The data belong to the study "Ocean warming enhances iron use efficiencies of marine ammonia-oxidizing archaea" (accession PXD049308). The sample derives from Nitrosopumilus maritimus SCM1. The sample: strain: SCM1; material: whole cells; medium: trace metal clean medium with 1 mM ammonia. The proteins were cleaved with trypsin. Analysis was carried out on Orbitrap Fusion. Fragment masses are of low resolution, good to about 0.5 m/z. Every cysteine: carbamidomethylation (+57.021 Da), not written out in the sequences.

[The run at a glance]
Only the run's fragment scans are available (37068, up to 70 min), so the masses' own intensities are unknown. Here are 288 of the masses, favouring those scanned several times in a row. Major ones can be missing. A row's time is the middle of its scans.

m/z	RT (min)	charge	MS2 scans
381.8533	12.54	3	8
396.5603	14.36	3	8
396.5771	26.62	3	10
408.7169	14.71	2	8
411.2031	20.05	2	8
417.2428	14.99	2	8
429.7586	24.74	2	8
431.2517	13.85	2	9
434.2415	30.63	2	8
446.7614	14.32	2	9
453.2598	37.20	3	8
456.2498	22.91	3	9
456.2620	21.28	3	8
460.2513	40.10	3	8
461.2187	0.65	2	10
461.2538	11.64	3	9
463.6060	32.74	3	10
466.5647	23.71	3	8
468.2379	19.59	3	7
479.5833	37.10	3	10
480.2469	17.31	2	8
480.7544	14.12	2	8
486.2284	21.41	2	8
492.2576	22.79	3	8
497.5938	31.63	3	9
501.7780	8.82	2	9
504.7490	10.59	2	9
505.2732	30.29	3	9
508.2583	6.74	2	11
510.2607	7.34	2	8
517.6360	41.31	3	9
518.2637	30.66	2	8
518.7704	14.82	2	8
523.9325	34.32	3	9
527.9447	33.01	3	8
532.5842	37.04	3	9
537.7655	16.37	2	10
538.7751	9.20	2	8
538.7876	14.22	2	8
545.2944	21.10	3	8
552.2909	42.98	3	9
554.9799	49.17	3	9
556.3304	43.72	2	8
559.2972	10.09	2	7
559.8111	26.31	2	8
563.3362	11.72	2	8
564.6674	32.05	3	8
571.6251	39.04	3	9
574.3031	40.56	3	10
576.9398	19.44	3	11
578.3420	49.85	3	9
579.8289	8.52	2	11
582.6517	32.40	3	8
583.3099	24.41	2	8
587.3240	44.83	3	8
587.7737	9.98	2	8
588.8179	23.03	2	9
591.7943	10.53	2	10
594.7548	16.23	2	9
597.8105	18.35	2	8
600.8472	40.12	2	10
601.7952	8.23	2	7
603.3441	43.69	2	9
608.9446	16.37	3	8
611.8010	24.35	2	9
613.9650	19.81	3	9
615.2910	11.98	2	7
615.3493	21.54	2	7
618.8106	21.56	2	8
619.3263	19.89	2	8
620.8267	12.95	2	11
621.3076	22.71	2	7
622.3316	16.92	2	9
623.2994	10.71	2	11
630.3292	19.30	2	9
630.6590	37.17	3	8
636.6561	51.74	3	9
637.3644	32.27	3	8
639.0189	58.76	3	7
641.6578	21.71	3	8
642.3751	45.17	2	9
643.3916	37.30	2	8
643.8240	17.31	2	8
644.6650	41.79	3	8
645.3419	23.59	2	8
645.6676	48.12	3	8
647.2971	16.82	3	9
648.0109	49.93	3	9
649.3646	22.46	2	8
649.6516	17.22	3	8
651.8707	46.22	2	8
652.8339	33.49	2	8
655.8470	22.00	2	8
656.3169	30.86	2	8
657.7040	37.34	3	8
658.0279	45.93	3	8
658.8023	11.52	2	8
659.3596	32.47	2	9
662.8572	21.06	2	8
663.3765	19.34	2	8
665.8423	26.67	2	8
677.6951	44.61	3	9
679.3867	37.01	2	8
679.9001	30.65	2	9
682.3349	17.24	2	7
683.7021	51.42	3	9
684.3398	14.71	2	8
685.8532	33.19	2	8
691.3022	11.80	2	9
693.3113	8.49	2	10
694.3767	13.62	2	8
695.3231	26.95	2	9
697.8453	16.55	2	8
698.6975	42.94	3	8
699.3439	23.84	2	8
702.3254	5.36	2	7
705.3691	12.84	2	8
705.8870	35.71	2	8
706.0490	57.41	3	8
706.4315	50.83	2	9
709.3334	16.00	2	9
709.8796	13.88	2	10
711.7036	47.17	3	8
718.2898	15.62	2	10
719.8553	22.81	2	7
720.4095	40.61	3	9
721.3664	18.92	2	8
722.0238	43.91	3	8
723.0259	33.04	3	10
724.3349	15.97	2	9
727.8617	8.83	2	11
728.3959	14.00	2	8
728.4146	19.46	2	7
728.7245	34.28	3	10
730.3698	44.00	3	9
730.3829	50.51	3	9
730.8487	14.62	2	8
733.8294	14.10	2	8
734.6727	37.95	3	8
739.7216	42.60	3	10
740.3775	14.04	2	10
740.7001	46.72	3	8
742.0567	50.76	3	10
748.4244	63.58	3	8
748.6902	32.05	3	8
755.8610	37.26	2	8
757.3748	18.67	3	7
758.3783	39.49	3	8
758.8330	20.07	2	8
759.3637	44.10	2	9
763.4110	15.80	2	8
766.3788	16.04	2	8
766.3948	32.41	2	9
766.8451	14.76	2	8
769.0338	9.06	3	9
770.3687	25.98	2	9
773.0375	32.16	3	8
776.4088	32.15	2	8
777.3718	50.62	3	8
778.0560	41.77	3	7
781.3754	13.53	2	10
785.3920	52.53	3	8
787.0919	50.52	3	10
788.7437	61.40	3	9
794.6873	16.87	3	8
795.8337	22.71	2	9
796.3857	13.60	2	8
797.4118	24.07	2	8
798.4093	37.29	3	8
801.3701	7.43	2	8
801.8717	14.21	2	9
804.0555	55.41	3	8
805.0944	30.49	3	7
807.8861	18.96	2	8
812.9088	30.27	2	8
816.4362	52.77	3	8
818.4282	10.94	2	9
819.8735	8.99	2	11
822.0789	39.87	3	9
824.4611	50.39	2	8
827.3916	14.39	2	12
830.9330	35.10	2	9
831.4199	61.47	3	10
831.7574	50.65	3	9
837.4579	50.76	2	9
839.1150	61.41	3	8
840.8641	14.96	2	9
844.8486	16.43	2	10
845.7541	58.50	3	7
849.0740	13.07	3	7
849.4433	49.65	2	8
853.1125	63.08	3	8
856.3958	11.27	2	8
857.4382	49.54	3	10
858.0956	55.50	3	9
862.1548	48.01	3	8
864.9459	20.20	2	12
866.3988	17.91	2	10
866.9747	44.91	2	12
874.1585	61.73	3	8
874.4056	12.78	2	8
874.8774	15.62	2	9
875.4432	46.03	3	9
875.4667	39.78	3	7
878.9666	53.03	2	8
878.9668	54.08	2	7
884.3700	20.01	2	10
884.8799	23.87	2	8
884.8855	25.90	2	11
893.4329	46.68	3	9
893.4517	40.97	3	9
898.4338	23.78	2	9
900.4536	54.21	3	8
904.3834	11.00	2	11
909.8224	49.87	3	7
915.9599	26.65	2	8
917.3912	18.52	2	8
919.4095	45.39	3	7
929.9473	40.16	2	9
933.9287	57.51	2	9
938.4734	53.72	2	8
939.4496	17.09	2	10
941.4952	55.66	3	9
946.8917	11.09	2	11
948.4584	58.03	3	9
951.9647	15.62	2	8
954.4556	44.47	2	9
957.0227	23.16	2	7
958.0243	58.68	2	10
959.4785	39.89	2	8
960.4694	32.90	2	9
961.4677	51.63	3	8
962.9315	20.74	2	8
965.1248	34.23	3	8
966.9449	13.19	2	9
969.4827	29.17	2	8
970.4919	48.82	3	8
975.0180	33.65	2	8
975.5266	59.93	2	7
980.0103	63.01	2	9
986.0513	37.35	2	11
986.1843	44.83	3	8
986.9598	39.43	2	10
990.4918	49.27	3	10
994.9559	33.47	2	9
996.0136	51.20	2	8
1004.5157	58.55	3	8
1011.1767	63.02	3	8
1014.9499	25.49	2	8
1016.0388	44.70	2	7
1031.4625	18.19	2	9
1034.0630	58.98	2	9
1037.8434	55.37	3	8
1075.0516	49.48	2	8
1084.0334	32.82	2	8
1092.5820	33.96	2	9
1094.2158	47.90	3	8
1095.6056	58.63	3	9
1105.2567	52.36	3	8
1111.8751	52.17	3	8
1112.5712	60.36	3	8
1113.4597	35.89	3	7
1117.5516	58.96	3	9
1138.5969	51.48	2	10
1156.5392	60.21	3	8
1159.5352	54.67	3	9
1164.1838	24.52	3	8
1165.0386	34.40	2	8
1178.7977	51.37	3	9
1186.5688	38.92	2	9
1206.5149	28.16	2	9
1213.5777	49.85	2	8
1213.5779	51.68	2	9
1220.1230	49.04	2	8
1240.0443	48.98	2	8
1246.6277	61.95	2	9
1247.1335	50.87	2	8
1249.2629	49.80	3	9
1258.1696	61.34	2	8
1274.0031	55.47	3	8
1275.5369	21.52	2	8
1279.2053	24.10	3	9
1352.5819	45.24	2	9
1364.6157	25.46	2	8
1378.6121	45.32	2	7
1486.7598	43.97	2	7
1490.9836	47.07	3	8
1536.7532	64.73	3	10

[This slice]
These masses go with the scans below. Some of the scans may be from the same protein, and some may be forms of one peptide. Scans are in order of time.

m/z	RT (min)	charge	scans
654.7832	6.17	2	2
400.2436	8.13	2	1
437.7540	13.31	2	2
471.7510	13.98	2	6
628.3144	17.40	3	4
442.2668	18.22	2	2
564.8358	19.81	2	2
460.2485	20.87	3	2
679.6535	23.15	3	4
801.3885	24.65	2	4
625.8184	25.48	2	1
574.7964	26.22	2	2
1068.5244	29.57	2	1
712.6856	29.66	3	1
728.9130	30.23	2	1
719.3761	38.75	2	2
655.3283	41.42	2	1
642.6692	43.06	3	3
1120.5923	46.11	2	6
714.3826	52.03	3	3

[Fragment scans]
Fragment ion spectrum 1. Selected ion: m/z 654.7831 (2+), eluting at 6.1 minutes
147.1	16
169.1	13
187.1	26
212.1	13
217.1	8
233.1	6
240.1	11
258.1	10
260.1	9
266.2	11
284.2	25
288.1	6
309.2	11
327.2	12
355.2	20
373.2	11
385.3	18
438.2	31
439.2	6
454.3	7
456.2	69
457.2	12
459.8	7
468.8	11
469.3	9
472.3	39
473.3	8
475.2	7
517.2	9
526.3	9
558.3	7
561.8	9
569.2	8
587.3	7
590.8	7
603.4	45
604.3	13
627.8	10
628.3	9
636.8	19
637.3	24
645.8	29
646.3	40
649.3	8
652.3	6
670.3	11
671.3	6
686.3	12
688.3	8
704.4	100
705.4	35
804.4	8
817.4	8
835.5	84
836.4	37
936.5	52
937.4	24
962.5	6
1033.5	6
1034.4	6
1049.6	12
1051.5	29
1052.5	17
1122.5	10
Putative IDs:
- EGADTMTMSTHK, secure, 99%
From: Serine hydroxymethyltransferase (glyA, A9A3Y9)
Annotated peaks: 147.1 -> y1 | 169.1 -> b2-H2O | 187.1 -> b2 | 240.1 -> b3-H2O | 258.1 -> b3 | 266.2 -> y2-H2O | 284.2 -> y2 | 355.2 -> b4-H2O | 373.2 -> b4 | 385.3 -> y3 | 454.3 -> y4-H2O | 456.2 -> b5-H2O | 457.2 -> b5-H2O isotope | 459.8 -> y8-H2O^2 | 468.8 -> y8^2 | 472.3 -> y4 | 473.3 -> y4 isotope | 526.3 -> y9^2 | 561.8 -> y10^2 | 587.3 -> b6-H2O | 603.4 -> y5 | 604.3 -> y5 isotope | 645.8 -> parent-H2O^2 | 688.3 -> b7-H2O | 704.4 -> y6 | 705.4 -> y6 isotope | 817.4 -> y7-H2O | 835.5 -> y7 | 836.4 -> y7 isotope | 936.5 -> y8 | 937.4 -> y8 isotope | 1033.5 -> y9-H2O | 1051.5 -> y9 | 1052.5 -> y9 isotope | 1122.5 -> y10

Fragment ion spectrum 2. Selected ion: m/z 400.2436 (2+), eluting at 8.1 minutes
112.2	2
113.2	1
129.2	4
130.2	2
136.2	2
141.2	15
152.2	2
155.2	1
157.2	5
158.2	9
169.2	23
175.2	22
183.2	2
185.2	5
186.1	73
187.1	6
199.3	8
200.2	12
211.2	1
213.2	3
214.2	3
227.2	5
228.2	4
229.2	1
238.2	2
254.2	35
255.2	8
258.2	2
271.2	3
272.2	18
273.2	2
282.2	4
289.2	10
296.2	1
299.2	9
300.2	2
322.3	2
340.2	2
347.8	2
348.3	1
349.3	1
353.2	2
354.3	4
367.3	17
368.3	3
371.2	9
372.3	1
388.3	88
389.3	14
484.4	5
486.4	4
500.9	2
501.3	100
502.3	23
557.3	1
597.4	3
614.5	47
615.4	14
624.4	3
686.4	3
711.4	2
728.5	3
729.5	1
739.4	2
Putative IDs:
- ANIIVNR, secure, 99%
From: Serine hydroxymethyltransferase (glyA, A9A3Y9)
Annotated peaks: 157.2 -> y1-H2O | 158.2 -> a2 or y1-NH3 | 169.2 -> b2-NH3 | 175.2 -> y1 | 186.1 -> b2 | 272.2 -> y2-NH3 | 282.2 -> b3-NH3 | 289.2 -> y2 | 299.2 -> b3 | 371.2 -> y3-NH3 | 372.3 -> y3-NH3 isotope | 388.3 -> y3 | 389.3 -> y3 isotope | 484.4 -> y4-NH3 | 501.3 -> y4 | 502.3 -> y4 isotope | 614.5 -> y5 | 615.4 -> y5 isotope | 711.4 -> y6-NH3 | 728.5 -> y6 | 729.5 -> y6 isotope

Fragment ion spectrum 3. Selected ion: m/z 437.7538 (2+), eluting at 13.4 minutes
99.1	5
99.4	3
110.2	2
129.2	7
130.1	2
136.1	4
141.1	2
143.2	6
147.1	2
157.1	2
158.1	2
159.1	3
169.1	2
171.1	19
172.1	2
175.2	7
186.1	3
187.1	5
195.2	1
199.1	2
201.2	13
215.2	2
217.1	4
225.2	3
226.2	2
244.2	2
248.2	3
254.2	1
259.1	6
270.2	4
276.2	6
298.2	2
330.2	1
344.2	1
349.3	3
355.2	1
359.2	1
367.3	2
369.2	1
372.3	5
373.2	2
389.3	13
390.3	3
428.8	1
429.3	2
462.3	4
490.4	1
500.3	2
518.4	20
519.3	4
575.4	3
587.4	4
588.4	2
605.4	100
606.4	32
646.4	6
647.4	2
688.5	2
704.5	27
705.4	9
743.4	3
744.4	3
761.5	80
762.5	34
Putative IDs:
- LGVSEITR, secure, 99%
From: Serine hydroxymethyltransferase (glyA, A9A3Y9)
Annotated peaks: 143.2 -> a2 | 157.1 -> y1-H2O | 171.1 -> b2 | 175.2 -> y1 | 270.2 -> b3 | 276.2 -> y2 | 389.3 -> y3 | 390.3 -> y3 isotope | 518.4 -> y4 | 519.3 -> y4 isotope | 587.4 -> y5-H2O | 605.4 -> y5 | 606.4 -> y5 isotope | 704.5 -> y6 | 705.4 -> y6 isotope | 743.4 -> y7-H2O | 761.5 -> y7 | 762.5 -> y7 isotope

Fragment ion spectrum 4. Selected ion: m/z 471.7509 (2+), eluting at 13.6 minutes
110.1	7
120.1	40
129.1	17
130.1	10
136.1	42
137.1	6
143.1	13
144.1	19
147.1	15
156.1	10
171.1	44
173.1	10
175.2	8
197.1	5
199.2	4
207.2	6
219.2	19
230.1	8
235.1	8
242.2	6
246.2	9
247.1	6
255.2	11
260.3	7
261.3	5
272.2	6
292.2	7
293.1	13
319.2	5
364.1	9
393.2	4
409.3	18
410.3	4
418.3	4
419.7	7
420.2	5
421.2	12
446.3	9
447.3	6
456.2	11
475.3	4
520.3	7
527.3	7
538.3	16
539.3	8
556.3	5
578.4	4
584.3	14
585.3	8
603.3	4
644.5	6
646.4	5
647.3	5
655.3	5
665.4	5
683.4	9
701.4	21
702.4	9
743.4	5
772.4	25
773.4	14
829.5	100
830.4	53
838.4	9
Putative IDs:
- LGAYEYVK, secure, 99%
From: Serine hydroxymethyltransferase (glyA, A9A3Y9)
Annotated peaks: 129.1 -> y1-H2O | 136.1 -> imm(Y) | 143.1 -> a2 | 147.1 -> y1 | 171.1 -> b2 | 242.2 -> b3 | 246.2 -> y2 | 409.3 -> y3 | 410.3 -> y3 isotope | 520.3 -> y4-H2O | 538.3 -> y4 | 683.4 -> y5-H2O | 701.4 -> y5 | 702.4 -> y5 isotope | 772.4 -> y6 | 773.4 -> y6 isotope | 829.5 -> y7 | 830.4 -> y7 isotope

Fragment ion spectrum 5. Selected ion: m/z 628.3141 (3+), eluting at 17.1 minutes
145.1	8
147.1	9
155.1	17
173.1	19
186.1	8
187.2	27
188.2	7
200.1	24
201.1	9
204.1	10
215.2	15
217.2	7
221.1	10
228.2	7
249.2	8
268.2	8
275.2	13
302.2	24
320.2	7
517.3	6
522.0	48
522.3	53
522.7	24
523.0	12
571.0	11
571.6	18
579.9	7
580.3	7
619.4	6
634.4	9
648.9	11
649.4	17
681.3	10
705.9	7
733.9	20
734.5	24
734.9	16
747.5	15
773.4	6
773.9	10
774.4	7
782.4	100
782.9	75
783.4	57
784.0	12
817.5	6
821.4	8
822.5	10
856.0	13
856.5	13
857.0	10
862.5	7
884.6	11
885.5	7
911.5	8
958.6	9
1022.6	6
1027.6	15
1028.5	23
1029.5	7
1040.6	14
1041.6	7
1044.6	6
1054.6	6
Putative IDs:
- ATFPGLTSSHHINNMAGK, secure, 99%
From: Serine hydroxymethyltransferase (glyA, A9A3Y9)
Annotated peaks: 145.1 -> a2 | 147.1 -> y1 | 155.1 -> b2-H2O | 173.1 -> b2 | 186.1 -> y2-H2O | 204.1 -> y2 | 275.2 -> y3 | 302.2 -> b3-H2O | 320.2 -> b3 | 522.3 -> y15^3 | 571.0 -> y16^3 | 634.4 -> y6 | 648.9 -> y12^2 | 733.9 -> y14^2 | 747.5 -> y7 | 773.4 -> y15-H2O^2 | 782.4 -> y15^2 | 856.0 -> y16^2 | 862.5 -> b9 | 884.6 -> y8 | 885.5 -> y8 isotope

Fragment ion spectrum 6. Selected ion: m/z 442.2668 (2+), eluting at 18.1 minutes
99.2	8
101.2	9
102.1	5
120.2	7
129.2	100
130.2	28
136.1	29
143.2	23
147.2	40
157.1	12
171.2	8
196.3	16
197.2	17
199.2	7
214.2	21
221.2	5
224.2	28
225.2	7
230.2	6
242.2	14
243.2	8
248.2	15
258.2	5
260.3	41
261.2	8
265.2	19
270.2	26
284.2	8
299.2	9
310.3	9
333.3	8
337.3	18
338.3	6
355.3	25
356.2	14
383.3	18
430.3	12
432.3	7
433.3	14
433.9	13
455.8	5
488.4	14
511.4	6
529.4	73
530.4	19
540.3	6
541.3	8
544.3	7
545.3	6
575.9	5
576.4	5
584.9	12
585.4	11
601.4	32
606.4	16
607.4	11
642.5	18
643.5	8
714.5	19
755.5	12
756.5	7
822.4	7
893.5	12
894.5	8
Putative IDs:
- QLIPGDIK, secure, 99%
From: Serine hydroxymethyltransferase (glyA, A9A3Y9)
Annotated peaks: 101.2 -> a1 | 129.2 -> y1-H2O | 147.2 -> y1 | 214.2 -> a2 | 224.2 -> b2-H2O | 242.2 -> b2 | 260.3 -> y2 | 265.2 -> y5^2 | 337.3 -> b3-H2O | 355.3 -> b3 | 432.3 -> y4 | 433.3 -> parent-H2O^2 | 511.4 -> y5-H2O | 529.4 -> y5 | 530.4 -> y5 isotope | 606.4 -> b6-H2O | 642.5 -> y6 | 643.5 -> y6 isotope | 755.5 -> y7 | 756.5 -> y7 isotope

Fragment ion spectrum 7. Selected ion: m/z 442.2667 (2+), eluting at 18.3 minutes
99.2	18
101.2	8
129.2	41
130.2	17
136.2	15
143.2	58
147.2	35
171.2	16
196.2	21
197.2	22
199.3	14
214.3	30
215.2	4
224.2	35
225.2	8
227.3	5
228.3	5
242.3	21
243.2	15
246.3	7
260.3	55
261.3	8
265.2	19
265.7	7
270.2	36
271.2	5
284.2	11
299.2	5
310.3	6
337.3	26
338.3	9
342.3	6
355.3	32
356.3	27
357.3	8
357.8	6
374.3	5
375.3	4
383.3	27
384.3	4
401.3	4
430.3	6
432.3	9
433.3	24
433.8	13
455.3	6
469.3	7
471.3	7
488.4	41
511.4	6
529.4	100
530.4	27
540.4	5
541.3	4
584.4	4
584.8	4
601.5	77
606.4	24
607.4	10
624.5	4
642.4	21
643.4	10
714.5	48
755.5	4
Same precursor as scan 6 and at about the same time. The peaks in common include scan 6's b3, y1, y2, y4, y5, y5^2, y6 and y7.
Putative IDs:
- QLIPGDIK, secure, 99%
From: Serine hydroxymethyltransferase (glyA, A9A3Y9)
Annotated peaks: 101.2 -> a1 | 129.2 -> y1-H2O | 147.2 -> y1 | 214.3 -> a2 | 224.2 -> b2-H2O | 242.3 -> b2 | 260.3 -> y2 | 265.2 -> y5^2 | 337.3 -> b3-H2O | 355.3 -> b3 | 375.3 -> y3 | 432.3 -> y4 | 433.3 -> parent-H2O^2 | 511.4 -> y5-H2O | 529.4 -> y5 | 530.4 -> y5 isotope | 606.4 -> b6-H2O | 642.4 -> y6 | 643.4 -> y6 isotope | 755.5 -> y7

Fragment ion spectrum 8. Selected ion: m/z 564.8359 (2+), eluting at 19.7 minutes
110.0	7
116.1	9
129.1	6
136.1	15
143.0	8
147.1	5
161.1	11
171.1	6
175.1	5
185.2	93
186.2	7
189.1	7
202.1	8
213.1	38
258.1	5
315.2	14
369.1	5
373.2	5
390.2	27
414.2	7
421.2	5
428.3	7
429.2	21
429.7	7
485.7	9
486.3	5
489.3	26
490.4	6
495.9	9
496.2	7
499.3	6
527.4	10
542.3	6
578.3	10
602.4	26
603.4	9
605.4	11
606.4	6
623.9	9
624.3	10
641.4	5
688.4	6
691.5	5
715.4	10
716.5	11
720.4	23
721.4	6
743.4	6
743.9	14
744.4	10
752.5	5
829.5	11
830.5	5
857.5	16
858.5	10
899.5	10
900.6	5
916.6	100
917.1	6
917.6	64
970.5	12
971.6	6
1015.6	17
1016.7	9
Putative IDs:
- IVSNLLVNEK, secure, 99%
From: Adenylosuccinate lyase (Nmar_1455, A9A3T9)
Annotated peaks: 129.1 -> y1-H2O | 147.1 -> y1 | 185.2 -> a2 | 213.1 -> b2 | 258.1 -> y2-H2O | 373.2 -> y3-NH3 | 390.2 -> y3 | 414.2 -> b4 | 489.3 -> y4 | 490.4 -> y4 isotope | 527.4 -> b5 | 602.4 -> y5 | 603.4 -> y5 isotope | 715.4 -> y6 | 829.5 -> y7 | 830.5 -> y7 isotope | 899.5 -> y8-NH3 | 900.6 -> y8-NH3 isotope | 916.6 -> y8 | 1015.6 -> y9 | 1016.7 -> y9 isotope

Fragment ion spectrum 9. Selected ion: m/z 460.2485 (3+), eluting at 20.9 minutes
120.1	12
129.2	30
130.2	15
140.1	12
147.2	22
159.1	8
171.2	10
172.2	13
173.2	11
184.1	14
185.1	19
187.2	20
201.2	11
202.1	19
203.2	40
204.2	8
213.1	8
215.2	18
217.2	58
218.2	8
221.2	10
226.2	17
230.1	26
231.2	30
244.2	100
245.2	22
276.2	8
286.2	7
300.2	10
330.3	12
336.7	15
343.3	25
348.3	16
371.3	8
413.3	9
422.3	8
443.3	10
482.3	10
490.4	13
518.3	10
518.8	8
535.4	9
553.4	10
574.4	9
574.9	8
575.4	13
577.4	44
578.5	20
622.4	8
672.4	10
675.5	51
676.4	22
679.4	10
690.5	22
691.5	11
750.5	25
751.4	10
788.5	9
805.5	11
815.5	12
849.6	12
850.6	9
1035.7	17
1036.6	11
Putative IDs:
- TEIGEVAEQFKK, secure, 99%
From: Adenylosuccinate lyase (Nmar_1455, A9A3T9)
Annotated peaks: 120.1 -> imm(F) | 129.2 -> y1-H2O | 147.2 -> y1 | 203.2 -> a2 | 213.1 -> b2-H2O | 231.2 -> b2 | 422.3 -> y3 | 518.3 -> y9^2 | 574.9 -> y10^2 | 679.4 -> y5 | 750.5 -> y6 | 751.4 -> y6 isotope | 849.6 -> y7 | 1035.7 -> y9 | 1036.6 -> y9 isotope

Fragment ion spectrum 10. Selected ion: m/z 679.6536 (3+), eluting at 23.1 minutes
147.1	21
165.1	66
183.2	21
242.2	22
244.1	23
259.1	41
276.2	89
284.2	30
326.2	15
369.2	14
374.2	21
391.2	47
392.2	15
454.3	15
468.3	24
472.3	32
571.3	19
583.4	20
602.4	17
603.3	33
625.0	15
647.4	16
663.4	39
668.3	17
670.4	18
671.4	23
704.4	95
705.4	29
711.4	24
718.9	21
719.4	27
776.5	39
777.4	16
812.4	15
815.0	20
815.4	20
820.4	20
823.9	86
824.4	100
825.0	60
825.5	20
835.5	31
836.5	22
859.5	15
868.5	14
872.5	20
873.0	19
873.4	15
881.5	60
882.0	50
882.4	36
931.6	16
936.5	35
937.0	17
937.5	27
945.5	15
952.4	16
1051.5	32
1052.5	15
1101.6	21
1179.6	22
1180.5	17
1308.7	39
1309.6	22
Relative to scan 1, the neutral mass is about 728.39 Da heavier. Recurring here: that scan's y1, y2, y4, y5, y6, y7, y8 and y9. Shifted by that mass: that scan's b4 to 1101.6 (b10 here).
Putative IDs:
- FQDPLKEGADTMTMSTHK, secure, 99%
From: Serine hydroxymethyltransferase (glyA, A9A3Y9)
Annotated peaks: 147.1 -> y1 | 259.1 -> b2-NH3 | 276.2 -> b2 | 284.2 -> y2 | 374.2 -> b3-NH3 | 391.2 -> b3 | 392.2 -> b3 isotope | 454.3 -> y4-H2O | 472.3 -> y4 | 583.4 -> b5-H2O | 603.3 -> y5 | 704.4 -> y6 | 705.4 -> y6 isotope | 711.4 -> b6-H2O | 718.9 -> y13^2 | 815.0 -> y15-H2O^2 | 823.9 -> y15^2 | 835.5 -> y7 | 868.5 -> b16-H2O^2 | 872.5 -> y16-H2O^2 | 881.5 -> y16^2 | 936.5 -> y8 | 945.5 -> y17^2 | 1051.5 -> y9 | 1052.5 -> y9 isotope | 1101.6 -> b10 | 1179.6 -> y11 | 1180.5 -> y11 isotope | 1308.7 -> y12 | 1309.6 -> y12 isotope

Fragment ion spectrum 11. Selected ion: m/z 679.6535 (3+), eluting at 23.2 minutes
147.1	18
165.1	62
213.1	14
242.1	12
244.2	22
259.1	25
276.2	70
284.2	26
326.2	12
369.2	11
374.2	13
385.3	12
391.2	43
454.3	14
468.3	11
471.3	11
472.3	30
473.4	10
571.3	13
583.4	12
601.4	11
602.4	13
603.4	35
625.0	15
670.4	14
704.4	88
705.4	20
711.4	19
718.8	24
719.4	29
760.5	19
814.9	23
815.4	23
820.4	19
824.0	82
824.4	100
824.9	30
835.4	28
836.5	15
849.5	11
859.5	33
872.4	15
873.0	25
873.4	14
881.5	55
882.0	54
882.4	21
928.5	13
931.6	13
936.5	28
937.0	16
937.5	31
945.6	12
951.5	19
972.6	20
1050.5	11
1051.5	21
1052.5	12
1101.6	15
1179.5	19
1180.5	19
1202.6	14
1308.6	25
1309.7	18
The same precursor as scan 10 and at about the same time. Shared peaks include scan 10's y8, y9, y11, y12, y13^2, y15^2, y16^2 and y17^2.
Putative IDs:
- FQDPLKEGADTMTMSTHK, secure, 99%
From: Serine hydroxymethyltransferase (glyA, A9A3Y9)
Annotated peaks: 147.1 -> y1 | 259.1 -> b2-NH3 | 276.2 -> b2 | 284.2 -> y2 | 374.2 -> b3-NH3 | 385.3 -> y3 | 391.2 -> b3 | 454.3 -> y4-H2O | 472.3 -> y4 | 473.4 -> y4 isotope | 583.4 -> b5-H2O | 601.4 -> b5 | 603.4 -> y5 | 704.4 -> y6 | 705.4 -> y6 isotope | 711.4 -> b6-H2O | 718.8 -> y13^2 | 824.0 -> y15^2 | 835.4 -> y7 | 836.5 -> y7 isotope | 881.5 -> y16^2 | 936.5 -> y8 | 945.6 -> y17^2 | 1051.5 -> y9 | 1052.5 -> y9 isotope | 1101.6 -> b10 | 1179.5 -> y11 | 1202.6 -> b11 | 1308.6 -> y12 | 1309.7 -> y12 isotope

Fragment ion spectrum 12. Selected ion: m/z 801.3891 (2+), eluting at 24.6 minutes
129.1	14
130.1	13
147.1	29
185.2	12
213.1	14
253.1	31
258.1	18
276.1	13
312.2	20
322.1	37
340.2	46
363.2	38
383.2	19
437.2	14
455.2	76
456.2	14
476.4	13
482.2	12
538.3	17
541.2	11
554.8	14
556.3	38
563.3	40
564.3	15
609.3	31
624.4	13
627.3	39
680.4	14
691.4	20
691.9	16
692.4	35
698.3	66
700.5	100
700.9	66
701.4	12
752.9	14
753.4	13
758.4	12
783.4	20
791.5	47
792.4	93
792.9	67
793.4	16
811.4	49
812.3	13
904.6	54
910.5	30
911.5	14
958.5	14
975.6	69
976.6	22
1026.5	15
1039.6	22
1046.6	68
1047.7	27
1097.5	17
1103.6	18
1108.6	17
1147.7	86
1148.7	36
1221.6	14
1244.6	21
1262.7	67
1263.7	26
Putative IDs:
- SDHDTAALVESLSEK, secure, 99%
From: Adenylosuccinate lyase (Nmar_1455, A9A3T9)
Annotated peaks: 129.1 -> y1-H2O | 147.1 -> y1 | 185.2 -> b2-H2O | 258.1 -> y2-H2O | 276.1 -> y2 | 312.2 -> a3 | 322.1 -> b3-H2O | 340.2 -> b3 | 363.2 -> y3 | 437.2 -> b4-H2O | 455.2 -> b4 | 456.2 -> b4 isotope | 476.4 -> y4 | 538.3 -> b5-H2O | 556.3 -> b5 | 563.3 -> y5 | 564.3 -> y5 isotope | 609.3 -> b6-H2O | 627.3 -> b6 | 692.4 -> y6 | 698.3 -> b7 | 700.5 -> y13^2 | 783.4 -> a8 | 791.5 -> y7 | 792.4 -> parent-H2O^2 | 811.4 -> b8 | 812.3 -> b8 isotope | 904.6 -> y8 | 910.5 -> b9 | 911.5 -> b9 isotope | 958.5 -> y9-NH3 | 975.6 -> y9 | 976.6 -> y9 isotope | 1039.6 -> b10 | 1046.6 -> y10 | 1047.7 -> y10 isotope | 1108.6 -> b11-H2O | 1147.7 -> y11 | 1148.7 -> y11 isotope | 1221.6 -> b12-H2O | 1244.6 -> y12-H2O | 1262.7 -> y12 | 1263.7 -> y12 isotope

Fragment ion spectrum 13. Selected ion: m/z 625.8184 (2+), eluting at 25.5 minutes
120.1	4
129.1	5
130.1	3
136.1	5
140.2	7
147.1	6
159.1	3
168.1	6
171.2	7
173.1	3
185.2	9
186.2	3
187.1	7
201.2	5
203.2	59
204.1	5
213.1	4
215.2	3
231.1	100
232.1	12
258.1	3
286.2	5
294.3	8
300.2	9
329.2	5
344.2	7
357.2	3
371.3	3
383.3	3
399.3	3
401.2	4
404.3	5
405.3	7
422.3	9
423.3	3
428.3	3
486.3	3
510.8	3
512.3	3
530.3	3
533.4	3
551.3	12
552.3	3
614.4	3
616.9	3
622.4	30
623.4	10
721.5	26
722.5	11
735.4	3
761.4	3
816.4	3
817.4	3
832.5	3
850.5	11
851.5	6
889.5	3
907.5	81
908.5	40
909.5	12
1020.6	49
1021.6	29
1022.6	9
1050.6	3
Relative to scan 9, the neutral mass is about 128.10 Da lighter. Shared peaks include scan 9's b2 and y1. Moved by the same mass: scan 9's y3 to 294.3 (y2 here), y5 to 551.3 (y4 here), y6 to 622.4 (y5 here), y7 to 721.5 (y6 here), y9 to 907.5 (y8 here).
Putative IDs:
- TEIGEVAEQFK, secure, 99%
From: Adenylosuccinate lyase (Nmar_1455, A9A3T9)
Annotated peaks: 120.1 -> imm(F) | 129.1 -> y1-H2O | 147.1 -> y1 | 203.2 -> a2 | 213.1 -> b2-H2O | 231.1 -> b2 | 294.3 -> y2 | 344.2 -> b3 | 383.3 -> b4-H2O | 401.2 -> b4 | 404.3 -> y3-H2O | 405.3 -> y3-NH3 | 422.3 -> y3 | 423.3 -> y3 isotope | 510.8 -> y9^2 | 512.3 -> b5-H2O | 530.3 -> b5 | 533.4 -> y4-H2O | 551.3 -> y4 | 552.3 -> y4 isotope | 616.9 -> parent-H2O^2 | 622.4 -> y5 | 623.4 -> y5 isotope | 721.5 -> y6 | 722.5 -> y6 isotope | 832.5 -> y7-H2O | 850.5 -> y7 | 851.5 -> y7 isotope | 889.5 -> y8-H2O | 907.5 -> y8 | 908.5 -> y8 isotope | 1020.6 -> y9 | 1021.6 -> y9 isotope

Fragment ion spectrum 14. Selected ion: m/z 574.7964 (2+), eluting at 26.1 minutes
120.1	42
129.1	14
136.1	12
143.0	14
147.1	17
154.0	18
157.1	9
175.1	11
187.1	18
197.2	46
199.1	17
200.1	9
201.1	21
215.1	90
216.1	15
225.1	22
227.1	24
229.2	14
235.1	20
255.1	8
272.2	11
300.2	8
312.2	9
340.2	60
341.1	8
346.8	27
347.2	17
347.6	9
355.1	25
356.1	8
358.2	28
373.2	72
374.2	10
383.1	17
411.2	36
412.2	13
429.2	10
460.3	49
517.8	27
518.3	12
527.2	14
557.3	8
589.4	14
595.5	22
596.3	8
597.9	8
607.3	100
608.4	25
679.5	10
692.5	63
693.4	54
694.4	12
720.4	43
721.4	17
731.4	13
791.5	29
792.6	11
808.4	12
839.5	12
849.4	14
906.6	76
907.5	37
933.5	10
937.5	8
Putative IDs:
- EIDAIFSPEK, secure, 99%
From: Adenylosuccinate lyase (Nmar_1455, A9A3T9)
Annotated peaks: 120.1 -> imm(F) | 129.1 -> y1-H2O | 147.1 -> y1 | 215.1 -> a2 | 225.1 -> b2-H2O | 340.2 -> b3-H2O | 358.2 -> b3 | 373.2 -> y3 | 374.2 -> y3 isotope | 411.2 -> b4-H2O | 412.2 -> b4-H2O isotope | 429.2 -> b4 | 460.3 -> y4 | 589.4 -> y5-H2O | 607.3 -> y5 | 608.4 -> y5 isotope | 720.4 -> y6 | 721.4 -> y6 isotope | 791.5 -> y7 | 792.6 -> y7 isotope | 906.6 -> y8 | 907.5 -> y8 isotope

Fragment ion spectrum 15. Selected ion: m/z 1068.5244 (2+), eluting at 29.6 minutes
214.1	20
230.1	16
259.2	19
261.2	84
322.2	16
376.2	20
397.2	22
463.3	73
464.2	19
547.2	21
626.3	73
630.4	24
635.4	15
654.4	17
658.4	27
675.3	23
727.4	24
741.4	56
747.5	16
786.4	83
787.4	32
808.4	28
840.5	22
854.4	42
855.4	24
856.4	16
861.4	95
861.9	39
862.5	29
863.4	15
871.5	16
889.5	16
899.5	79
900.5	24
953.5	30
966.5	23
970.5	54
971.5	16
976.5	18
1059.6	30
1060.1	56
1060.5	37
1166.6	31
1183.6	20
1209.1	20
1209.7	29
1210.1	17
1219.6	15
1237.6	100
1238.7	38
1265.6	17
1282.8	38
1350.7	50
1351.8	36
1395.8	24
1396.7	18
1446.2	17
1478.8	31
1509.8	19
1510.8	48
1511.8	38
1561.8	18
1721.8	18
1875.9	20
Putative IDs:
- GFTQSHQIAVNVLDYSDGGK, secure, 99%
From: Serine hydroxymethyltransferase (glyA, A9A3Y9)
Annotated peaks: 261.2 -> y3 | 376.2 -> y4 | 463.3 -> y5 | 464.2 -> y5 isotope | 626.3 -> y6 | 630.4 -> a6 | 658.4 -> b6 | 741.4 -> y7 | 786.4 -> b7 | 787.4 -> b7 isotope | 808.4 -> y15^2 | 854.4 -> y8 | 855.4 -> y8 isotope | 871.5 -> a8 | 899.5 -> b8 | 900.5 -> b8 isotope | 953.5 -> y9 or b9-NH3 | 966.5 -> y18^2 | 970.5 -> b9 | 971.5 -> b9 isotope | 1059.6 -> parent-H2O^2 | 1166.6 -> y11 | 1183.6 -> b11 | 1219.6 -> y12-H2O | 1237.6 -> y12 | 1238.7 -> y12 isotope | 1265.6 -> b12-NH3 | 1282.8 -> b12 | 1350.7 -> y13 | 1351.8 -> y13 isotope | 1395.8 -> b13 | 1396.7 -> b13 isotope | 1478.8 -> y14 | 1510.8 -> b14 | 1511.8 -> b14 isotope | 1875.9 -> b17

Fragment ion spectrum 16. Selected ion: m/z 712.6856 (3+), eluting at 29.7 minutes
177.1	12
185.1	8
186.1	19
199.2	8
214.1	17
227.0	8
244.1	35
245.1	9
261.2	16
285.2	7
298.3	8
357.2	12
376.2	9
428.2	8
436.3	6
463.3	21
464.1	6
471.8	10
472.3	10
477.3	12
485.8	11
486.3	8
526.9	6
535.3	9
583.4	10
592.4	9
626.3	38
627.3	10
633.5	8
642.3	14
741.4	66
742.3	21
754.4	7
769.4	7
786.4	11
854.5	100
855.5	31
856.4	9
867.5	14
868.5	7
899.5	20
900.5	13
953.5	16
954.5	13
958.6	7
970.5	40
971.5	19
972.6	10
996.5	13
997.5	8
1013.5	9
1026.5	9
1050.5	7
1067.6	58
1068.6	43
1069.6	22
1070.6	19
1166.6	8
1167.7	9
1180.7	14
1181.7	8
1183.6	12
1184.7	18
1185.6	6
The same neutral mass as scan 15, at another charge and at about the same time. Recurring here: scan 15's b9, b11, y3, y4, y5, y6, y7 and y8.
Putative IDs:
- GFTQSHQIAVNVLDYSDGGK, secure, 99%
From: Serine hydroxymethyltransferase (glyA, A9A3Y9)
Annotated peaks: 186.1 -> y2-H2O | 244.1 -> y3-NH3 | 261.2 -> y3 | 376.2 -> y4 | 463.3 -> y5 | 464.1 -> y5 isotope | 485.8 -> b9^2 | 535.3 -> b10^2 | 592.4 -> b11^2 | 626.3 -> y6 | 627.3 -> y6 isotope | 741.4 -> y7 | 742.3 -> y7 isotope | 769.4 -> b7-NH3 | 786.4 -> b7 | 854.5 -> y8 | 855.5 -> y8 isotope | 899.5 -> b8 | 900.5 -> b8 isotope | 953.5 -> y9 | 970.5 -> b9 | 971.5 -> b9 isotope | 1050.5 -> y10-NH3 | 1067.6 -> y10 | 1068.6 -> y10 isotope | 1183.6 -> b11

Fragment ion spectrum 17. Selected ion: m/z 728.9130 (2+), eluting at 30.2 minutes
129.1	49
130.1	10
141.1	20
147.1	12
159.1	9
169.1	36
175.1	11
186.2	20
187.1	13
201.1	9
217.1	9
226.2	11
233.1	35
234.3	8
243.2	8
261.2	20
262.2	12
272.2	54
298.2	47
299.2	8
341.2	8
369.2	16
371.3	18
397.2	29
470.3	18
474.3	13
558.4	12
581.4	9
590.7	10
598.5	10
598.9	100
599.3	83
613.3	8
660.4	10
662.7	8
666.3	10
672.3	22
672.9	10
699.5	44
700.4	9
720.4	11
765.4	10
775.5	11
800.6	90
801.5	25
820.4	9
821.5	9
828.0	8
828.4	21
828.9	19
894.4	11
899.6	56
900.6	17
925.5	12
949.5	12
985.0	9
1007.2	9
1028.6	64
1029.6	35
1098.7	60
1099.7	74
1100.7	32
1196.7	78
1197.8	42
Putative IDs:
- LFPAEVTTQVVPR, secure, 99%
From: Adenylosuccinate lyase (Nmar_1455, A9A3T9)
Annotated peaks: 175.1 -> y1 | 233.1 -> a2 | 243.2 -> b2-H2O | 261.2 -> b2 | 272.2 -> y2 | 341.2 -> b3-NH3 or y6-H2O^2 | 371.3 -> y3 | 470.3 -> y4 | 558.4 -> b5 | 581.4 -> y5-NH3 | 598.5 -> y5 | 598.9 -> y11^2 | 699.5 -> y6 | 700.4 -> y6 isotope | 800.6 -> y7 | 801.5 -> y7 isotope | 899.6 -> y8 | 900.6 -> y8 isotope | 1028.6 -> y9 | 1029.6 -> y9 isotope | 1099.7 -> y10 | 1100.7 -> y10 isotope | 1196.7 -> y11 | 1197.8 -> y11 isotope

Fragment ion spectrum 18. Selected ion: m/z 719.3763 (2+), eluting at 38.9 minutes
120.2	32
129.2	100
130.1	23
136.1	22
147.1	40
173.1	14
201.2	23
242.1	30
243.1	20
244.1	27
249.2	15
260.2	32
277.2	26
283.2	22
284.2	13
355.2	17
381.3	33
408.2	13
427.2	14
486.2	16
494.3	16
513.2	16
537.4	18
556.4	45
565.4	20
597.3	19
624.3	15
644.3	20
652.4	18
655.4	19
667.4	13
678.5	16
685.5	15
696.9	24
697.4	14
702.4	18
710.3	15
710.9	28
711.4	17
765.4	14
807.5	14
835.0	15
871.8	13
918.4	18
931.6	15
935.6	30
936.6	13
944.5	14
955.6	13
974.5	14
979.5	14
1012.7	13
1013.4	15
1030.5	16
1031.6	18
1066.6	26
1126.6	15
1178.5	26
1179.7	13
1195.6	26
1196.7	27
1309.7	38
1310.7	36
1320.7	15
Putative IDs:
- KNEMQEIASFIK, secure, 99%
From: Serine hydroxymethyltransferase (glyA, A9A3Y9)
Annotated peaks: 120.2 -> imm(F) | 129.2 -> y1-H2O | 147.1 -> y1 | 242.1 -> y2-H2O | 260.2 -> y2 | 355.2 -> b3-NH3 | 486.2 -> b4-NH3 | 494.3 -> y4 | 565.4 -> y5 | 655.4 -> y11^2 | 678.5 -> y6 | 710.3 -> parent-H2O^2 | 807.5 -> y7 | 935.6 -> y8 | 936.6 -> y8 isotope | 944.5 -> b8 | 1013.4 -> b9-H2O | 1031.6 -> b9 | 1066.6 -> y9 | 1178.5 -> b10 | 1179.7 -> b10 isotope | 1195.6 -> y10 | 1309.7 -> y11 | 1310.7 -> y11 isotope

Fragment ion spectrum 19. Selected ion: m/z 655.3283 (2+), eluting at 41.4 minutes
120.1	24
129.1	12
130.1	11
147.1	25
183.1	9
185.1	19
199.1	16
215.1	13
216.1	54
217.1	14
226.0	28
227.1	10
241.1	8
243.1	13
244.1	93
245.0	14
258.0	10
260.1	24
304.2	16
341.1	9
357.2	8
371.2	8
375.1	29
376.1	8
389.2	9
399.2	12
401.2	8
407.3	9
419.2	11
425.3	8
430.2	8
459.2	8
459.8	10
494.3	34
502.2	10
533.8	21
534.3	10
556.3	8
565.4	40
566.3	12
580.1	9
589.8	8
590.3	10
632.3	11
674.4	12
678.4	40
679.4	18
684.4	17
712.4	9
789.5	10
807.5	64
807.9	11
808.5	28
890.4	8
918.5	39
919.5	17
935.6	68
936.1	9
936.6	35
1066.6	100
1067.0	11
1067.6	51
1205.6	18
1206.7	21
Compared with scan 18, the neutral mass is about 128.10 Da lighter. Shared peaks include scan 18's y1, y2, y4, y5, y6, y7, y8 and y9.
Putative IDs:
- NEMQEIASFIK, secure, 99%
From: Serine hydroxymethyltransferase (glyA, A9A3Y9)
Annotated peaks: 120.1 -> imm(F) | 129.1 -> y1-H2O | 147.1 -> y1 | 216.1 -> a2 | 226.0 -> b2-H2O | 244.1 -> b2 | 260.1 -> y2 | 357.2 -> b3-H2O | 375.1 -> b3 | 376.1 -> b3 isotope | 407.3 -> y3 | 459.2 -> y8-H2O^2 | 494.3 -> y4 | 533.8 -> y9^2 | 565.4 -> y5 | 566.3 -> y5 isotope | 632.3 -> b5 | 678.4 -> y6 | 679.4 -> y6 isotope | 789.5 -> y7-H2O | 807.5 -> y7 | 918.5 -> y8-NH3 | 919.5 -> y8-NH3 isotope | 935.6 -> y8 | 1066.6 -> y9

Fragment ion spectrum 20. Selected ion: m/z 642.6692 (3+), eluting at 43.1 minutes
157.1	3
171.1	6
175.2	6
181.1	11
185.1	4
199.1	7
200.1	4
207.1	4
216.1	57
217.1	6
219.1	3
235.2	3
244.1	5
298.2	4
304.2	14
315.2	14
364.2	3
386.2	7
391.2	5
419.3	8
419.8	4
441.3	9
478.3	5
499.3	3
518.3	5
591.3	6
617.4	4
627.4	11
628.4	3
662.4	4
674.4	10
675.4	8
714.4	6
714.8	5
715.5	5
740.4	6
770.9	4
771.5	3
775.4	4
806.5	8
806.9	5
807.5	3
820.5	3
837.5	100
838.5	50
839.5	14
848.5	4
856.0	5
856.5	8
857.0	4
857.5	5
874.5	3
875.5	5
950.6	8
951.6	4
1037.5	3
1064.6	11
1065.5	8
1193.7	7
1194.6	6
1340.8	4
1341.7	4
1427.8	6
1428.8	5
Putative IDs:
- SQVALSFENIPLWHER, secure, 99%
From: Adenylosuccinate lyase (Nmar_1455, A9A3T9)
Annotated peaks: 175.2 -> y1 | 199.1 -> b2-NH3 | 216.1 -> b2 | 298.2 -> b3-NH3 | 304.2 -> y2 | 315.2 -> b3 | 386.2 -> b4 | 419.3 -> y6^2 | 441.3 -> y3 | 499.3 -> b5 | 627.4 -> y4 | 628.4 -> y4 isotope | 714.4 -> y11^2 | 740.4 -> y5 | 770.9 -> y12^2 | 806.5 -> y13^2 | 820.5 -> y6-NH3 | 837.5 -> y6 | 838.5 -> y6 isotope | 856.0 -> y14^2 | 950.6 -> y7 | 951.6 -> y7 isotope | 1064.6 -> y8 | 1065.5 -> y8 isotope | 1193.7 -> y9 | 1194.6 -> y9 isotope | 1340.8 -> y10 | 1427.8 -> y11 | 1428.8 -> y11 isotope

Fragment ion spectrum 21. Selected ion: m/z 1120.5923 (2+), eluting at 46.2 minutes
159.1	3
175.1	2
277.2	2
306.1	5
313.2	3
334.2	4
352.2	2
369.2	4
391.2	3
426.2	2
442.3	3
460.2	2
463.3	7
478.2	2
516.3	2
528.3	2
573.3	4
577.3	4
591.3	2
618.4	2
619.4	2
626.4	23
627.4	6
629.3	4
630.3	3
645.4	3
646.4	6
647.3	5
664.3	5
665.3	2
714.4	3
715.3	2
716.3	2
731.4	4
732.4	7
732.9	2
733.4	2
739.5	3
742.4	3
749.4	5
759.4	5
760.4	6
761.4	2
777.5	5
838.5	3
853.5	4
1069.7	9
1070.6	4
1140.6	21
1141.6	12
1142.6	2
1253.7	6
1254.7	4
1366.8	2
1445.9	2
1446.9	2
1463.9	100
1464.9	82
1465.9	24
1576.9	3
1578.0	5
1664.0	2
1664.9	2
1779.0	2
Putative IDs:
- WFENSIPLIASENIPSPAVR, secure, 99%
From: Serine hydroxymethyltransferase (glyA, A9A3Y9)
Annotated peaks: 175.1 -> y1 | 306.1 -> a2 | 334.2 -> b2 | 442.3 -> y4 | 463.3 -> b3 | 577.3 -> b4 | 626.4 -> y6 | 646.4 -> b5-H2O | 664.3 -> b5 | 665.3 -> b5 isotope | 732.4 -> y14^2 | 739.5 -> y7 | 749.4 -> a6 | 759.4 -> b6-H2O | 760.4 -> b6-NH3 | 761.4 -> b6-NH3 isotope | 777.5 -> b6 | 853.5 -> y8 | 1069.7 -> y10 | 1070.6 -> y10 isotope | 1140.6 -> y11 | 1141.6 -> y11 isotope | 1253.7 -> y12 | 1254.7 -> y12 isotope | 1366.8 -> y13 | 1445.9 -> y14-H2O | 1463.9 -> y14 | 1464.9 -> y14 isotope | 1576.9 -> y15 | 1664.0 -> y16 | 1664.9 -> y16 isotope

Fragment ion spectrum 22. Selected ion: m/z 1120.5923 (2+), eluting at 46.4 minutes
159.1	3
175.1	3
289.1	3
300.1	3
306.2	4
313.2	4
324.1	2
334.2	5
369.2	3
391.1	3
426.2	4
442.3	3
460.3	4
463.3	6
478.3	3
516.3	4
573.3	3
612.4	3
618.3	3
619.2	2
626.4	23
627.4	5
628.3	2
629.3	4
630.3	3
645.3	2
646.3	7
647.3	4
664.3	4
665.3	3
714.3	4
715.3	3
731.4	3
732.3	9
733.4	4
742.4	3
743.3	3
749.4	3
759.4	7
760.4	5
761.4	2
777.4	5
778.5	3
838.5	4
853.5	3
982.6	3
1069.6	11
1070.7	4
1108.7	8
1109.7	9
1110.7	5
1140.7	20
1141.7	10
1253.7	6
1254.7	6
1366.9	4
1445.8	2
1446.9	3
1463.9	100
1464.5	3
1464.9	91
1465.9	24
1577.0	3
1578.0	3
The same precursor as scan 21 and at about the same time. Shared peaks include scan 21's y8, y10, y11, y12, y13, y14, y14^2 and y15.
Putative IDs:
- WFENSIPLIASENIPSPAVR, secure, 99%
From: Serine hydroxymethyltransferase (glyA, A9A3Y9)
Annotated peaks: 175.1 -> y1 | 306.2 -> a2 | 334.2 -> b2 | 442.3 -> y4 | 463.3 -> b3 | 626.4 -> y6 | 646.3 -> b5-H2O | 664.3 -> b5 | 732.3 -> y14^2 | 749.4 -> a6 | 759.4 -> b6-H2O | 777.4 -> b6 | 778.5 -> b6 isotope | 853.5 -> y8 | 982.6 -> y9 | 1069.6 -> y10 | 1070.7 -> y10 isotope | 1140.7 -> y11 | 1141.7 -> y11 isotope | 1253.7 -> y12 | 1254.7 -> y12 isotope | 1366.9 -> y13 | 1445.8 -> y14-H2O | 1446.9 -> y14-NH3 | 1463.9 -> y14 | 1577.0 -> y15 | 1578.0 -> y15 isotope

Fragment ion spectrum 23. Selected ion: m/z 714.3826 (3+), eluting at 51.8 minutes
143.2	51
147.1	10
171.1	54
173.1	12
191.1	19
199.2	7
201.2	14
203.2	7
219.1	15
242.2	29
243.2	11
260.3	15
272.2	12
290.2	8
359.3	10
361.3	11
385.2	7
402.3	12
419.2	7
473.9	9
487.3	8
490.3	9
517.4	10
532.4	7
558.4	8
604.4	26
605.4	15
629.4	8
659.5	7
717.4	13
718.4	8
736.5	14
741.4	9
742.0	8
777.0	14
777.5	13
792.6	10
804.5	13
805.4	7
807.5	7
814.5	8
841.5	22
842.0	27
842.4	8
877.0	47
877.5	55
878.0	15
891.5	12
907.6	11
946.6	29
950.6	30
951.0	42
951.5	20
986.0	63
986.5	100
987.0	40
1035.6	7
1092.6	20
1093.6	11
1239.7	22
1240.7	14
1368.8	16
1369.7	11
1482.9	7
Putative IDs:
- AVAFAEALEFGKDYAAQVIK, secure, 99%
From: Serine hydroxymethyltransferase (glyA, A9A3Y9)
Annotated peaks: 143.2 -> a2 | 147.1 -> y1 | 171.1 -> b2 | 242.2 -> b3 | 260.3 -> y2 | 359.3 -> y3 | 361.3 -> a4 | 487.3 -> y4 | 558.4 -> y5 | 629.4 -> y6 | 741.4 -> y13^2 | 777.0 -> y14^2 | 792.6 -> y7 or b15^2 | 841.5 -> y15^2 | 877.0 -> y16^2 | 907.6 -> y8 | 950.6 -> y17^2 | 986.0 -> y18^2 | 1092.6 -> y10 | 1093.6 -> y10 isotope | 1239.7 -> y11 | 1240.7 -> y11 isotope | 1368.8 -> y12 | 1369.7 -> y12 isotope

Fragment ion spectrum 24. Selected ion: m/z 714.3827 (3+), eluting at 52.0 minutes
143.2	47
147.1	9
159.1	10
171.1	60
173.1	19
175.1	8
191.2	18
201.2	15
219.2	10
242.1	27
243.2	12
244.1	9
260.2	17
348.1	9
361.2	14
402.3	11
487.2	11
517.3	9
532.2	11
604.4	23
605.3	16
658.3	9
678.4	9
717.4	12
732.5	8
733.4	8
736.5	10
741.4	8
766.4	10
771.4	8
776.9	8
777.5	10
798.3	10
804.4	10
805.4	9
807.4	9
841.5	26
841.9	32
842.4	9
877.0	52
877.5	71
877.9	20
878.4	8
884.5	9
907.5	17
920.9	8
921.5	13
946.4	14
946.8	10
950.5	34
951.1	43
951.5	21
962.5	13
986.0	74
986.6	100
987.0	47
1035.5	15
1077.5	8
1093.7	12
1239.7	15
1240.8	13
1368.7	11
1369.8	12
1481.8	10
Same precursor as scan 23 and at about the same time. The peaks in common include that scan's y11, y12, y13^2, y14^2, y15^2, y16^2, y17^2 and y18^2.
Putative IDs:
- AVAFAEALEFGKDYAAQVIK, secure, 99%
From: Serine hydroxymethyltransferase (glyA, A9A3Y9)
Annotated peaks: 143.2 -> a2 | 147.1 -> y1 | 171.1 -> b2 | 242.1 -> b3 | 260.2 -> y2 | 361.2 -> a4 | 487.2 -> y4 | 732.5 -> y13-H2O^2 | 741.4 -> y13^2 | 776.9 -> y14^2 | 841.9 -> y15^2 | 877.0 -> y16^2 | 884.5 -> b9-H2O | 907.5 -> y8 | 950.5 -> y17^2 | 986.0 -> y18^2 | 1035.5 -> y19^2 or y9 | 1239.7 -> y11 | 1240.8 -> y11 isotope | 1368.7 -> y12 | 1369.8 -> y12 isotope | 1481.8 -> y13

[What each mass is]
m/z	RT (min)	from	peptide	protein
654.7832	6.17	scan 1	EGADTMTMSTHK	glyA
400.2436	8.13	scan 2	ANIIVNR	glyA
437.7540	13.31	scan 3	LGVSEITR	glyA
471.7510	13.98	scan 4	LGAYEYVK	glyA
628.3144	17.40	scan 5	ATFPGLTSSHHINNMAGK	glyA
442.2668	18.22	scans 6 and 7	QLIPGDIK	glyA
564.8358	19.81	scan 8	IVSNLLVNEK	Adenylosuccinate lyase (A9A3T9)
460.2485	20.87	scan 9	TEIGEVAEQFKK	Adenylosuccinate lyase (A9A3T9)
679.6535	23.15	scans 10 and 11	FQDPLKEGADTMTMSTHK	glyA
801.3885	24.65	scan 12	SDHDTAALVESLSEK	Adenylosuccinate lyase (A9A3T9)
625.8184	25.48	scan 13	TEIGEVAEQFK	Adenylosuccinate lyase (A9A3T9)
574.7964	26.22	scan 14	EIDAIFSPEK	Adenylosuccinate lyase (A9A3T9)
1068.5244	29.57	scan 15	GFTQSHQIAVNVLDYSDGGK	glyA
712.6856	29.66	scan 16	GFTQSHQIAVNVLDYSDGGK	glyA
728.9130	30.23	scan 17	LFPAEVTTQVVPR	Adenylosuccinate lyase (A9A3T9)
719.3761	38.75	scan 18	KNEMQEIASFIK	glyA
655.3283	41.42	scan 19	NEMQEIASFIK	glyA
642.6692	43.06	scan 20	SQVALSFENIPLWHER	Adenylosuccinate lyase (A9A3T9)
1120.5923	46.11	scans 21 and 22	WFENSIPLIASENIPSPAVR	glyA
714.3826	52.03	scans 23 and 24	AVAFAEALEFGKDYAAQVIK	glyA

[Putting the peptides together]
- Scans 1, 2, 3, 4, 5, 6, 7, 10, 11, 15, 16, 18, 19, 21, 22, 23 and 24: 12 peptides of Serine hydroxymethyltransferase (glyA, A9A3Y9). These scans cover residues 23-42, 221-238, 261-298, 320-339, 347-361, 374-381, 386-397 and 431-438 of its 440 residues.
- Scans 8, 9, 12, 13, 14, 17 and 20: 7 peptides of Adenylosuccinate lyase (Nmar_1455, A9A3T9). These scans cover residues 75-89, 217-229, 259-270, 299-314, 343-352 and 420-429 of its 453 residues.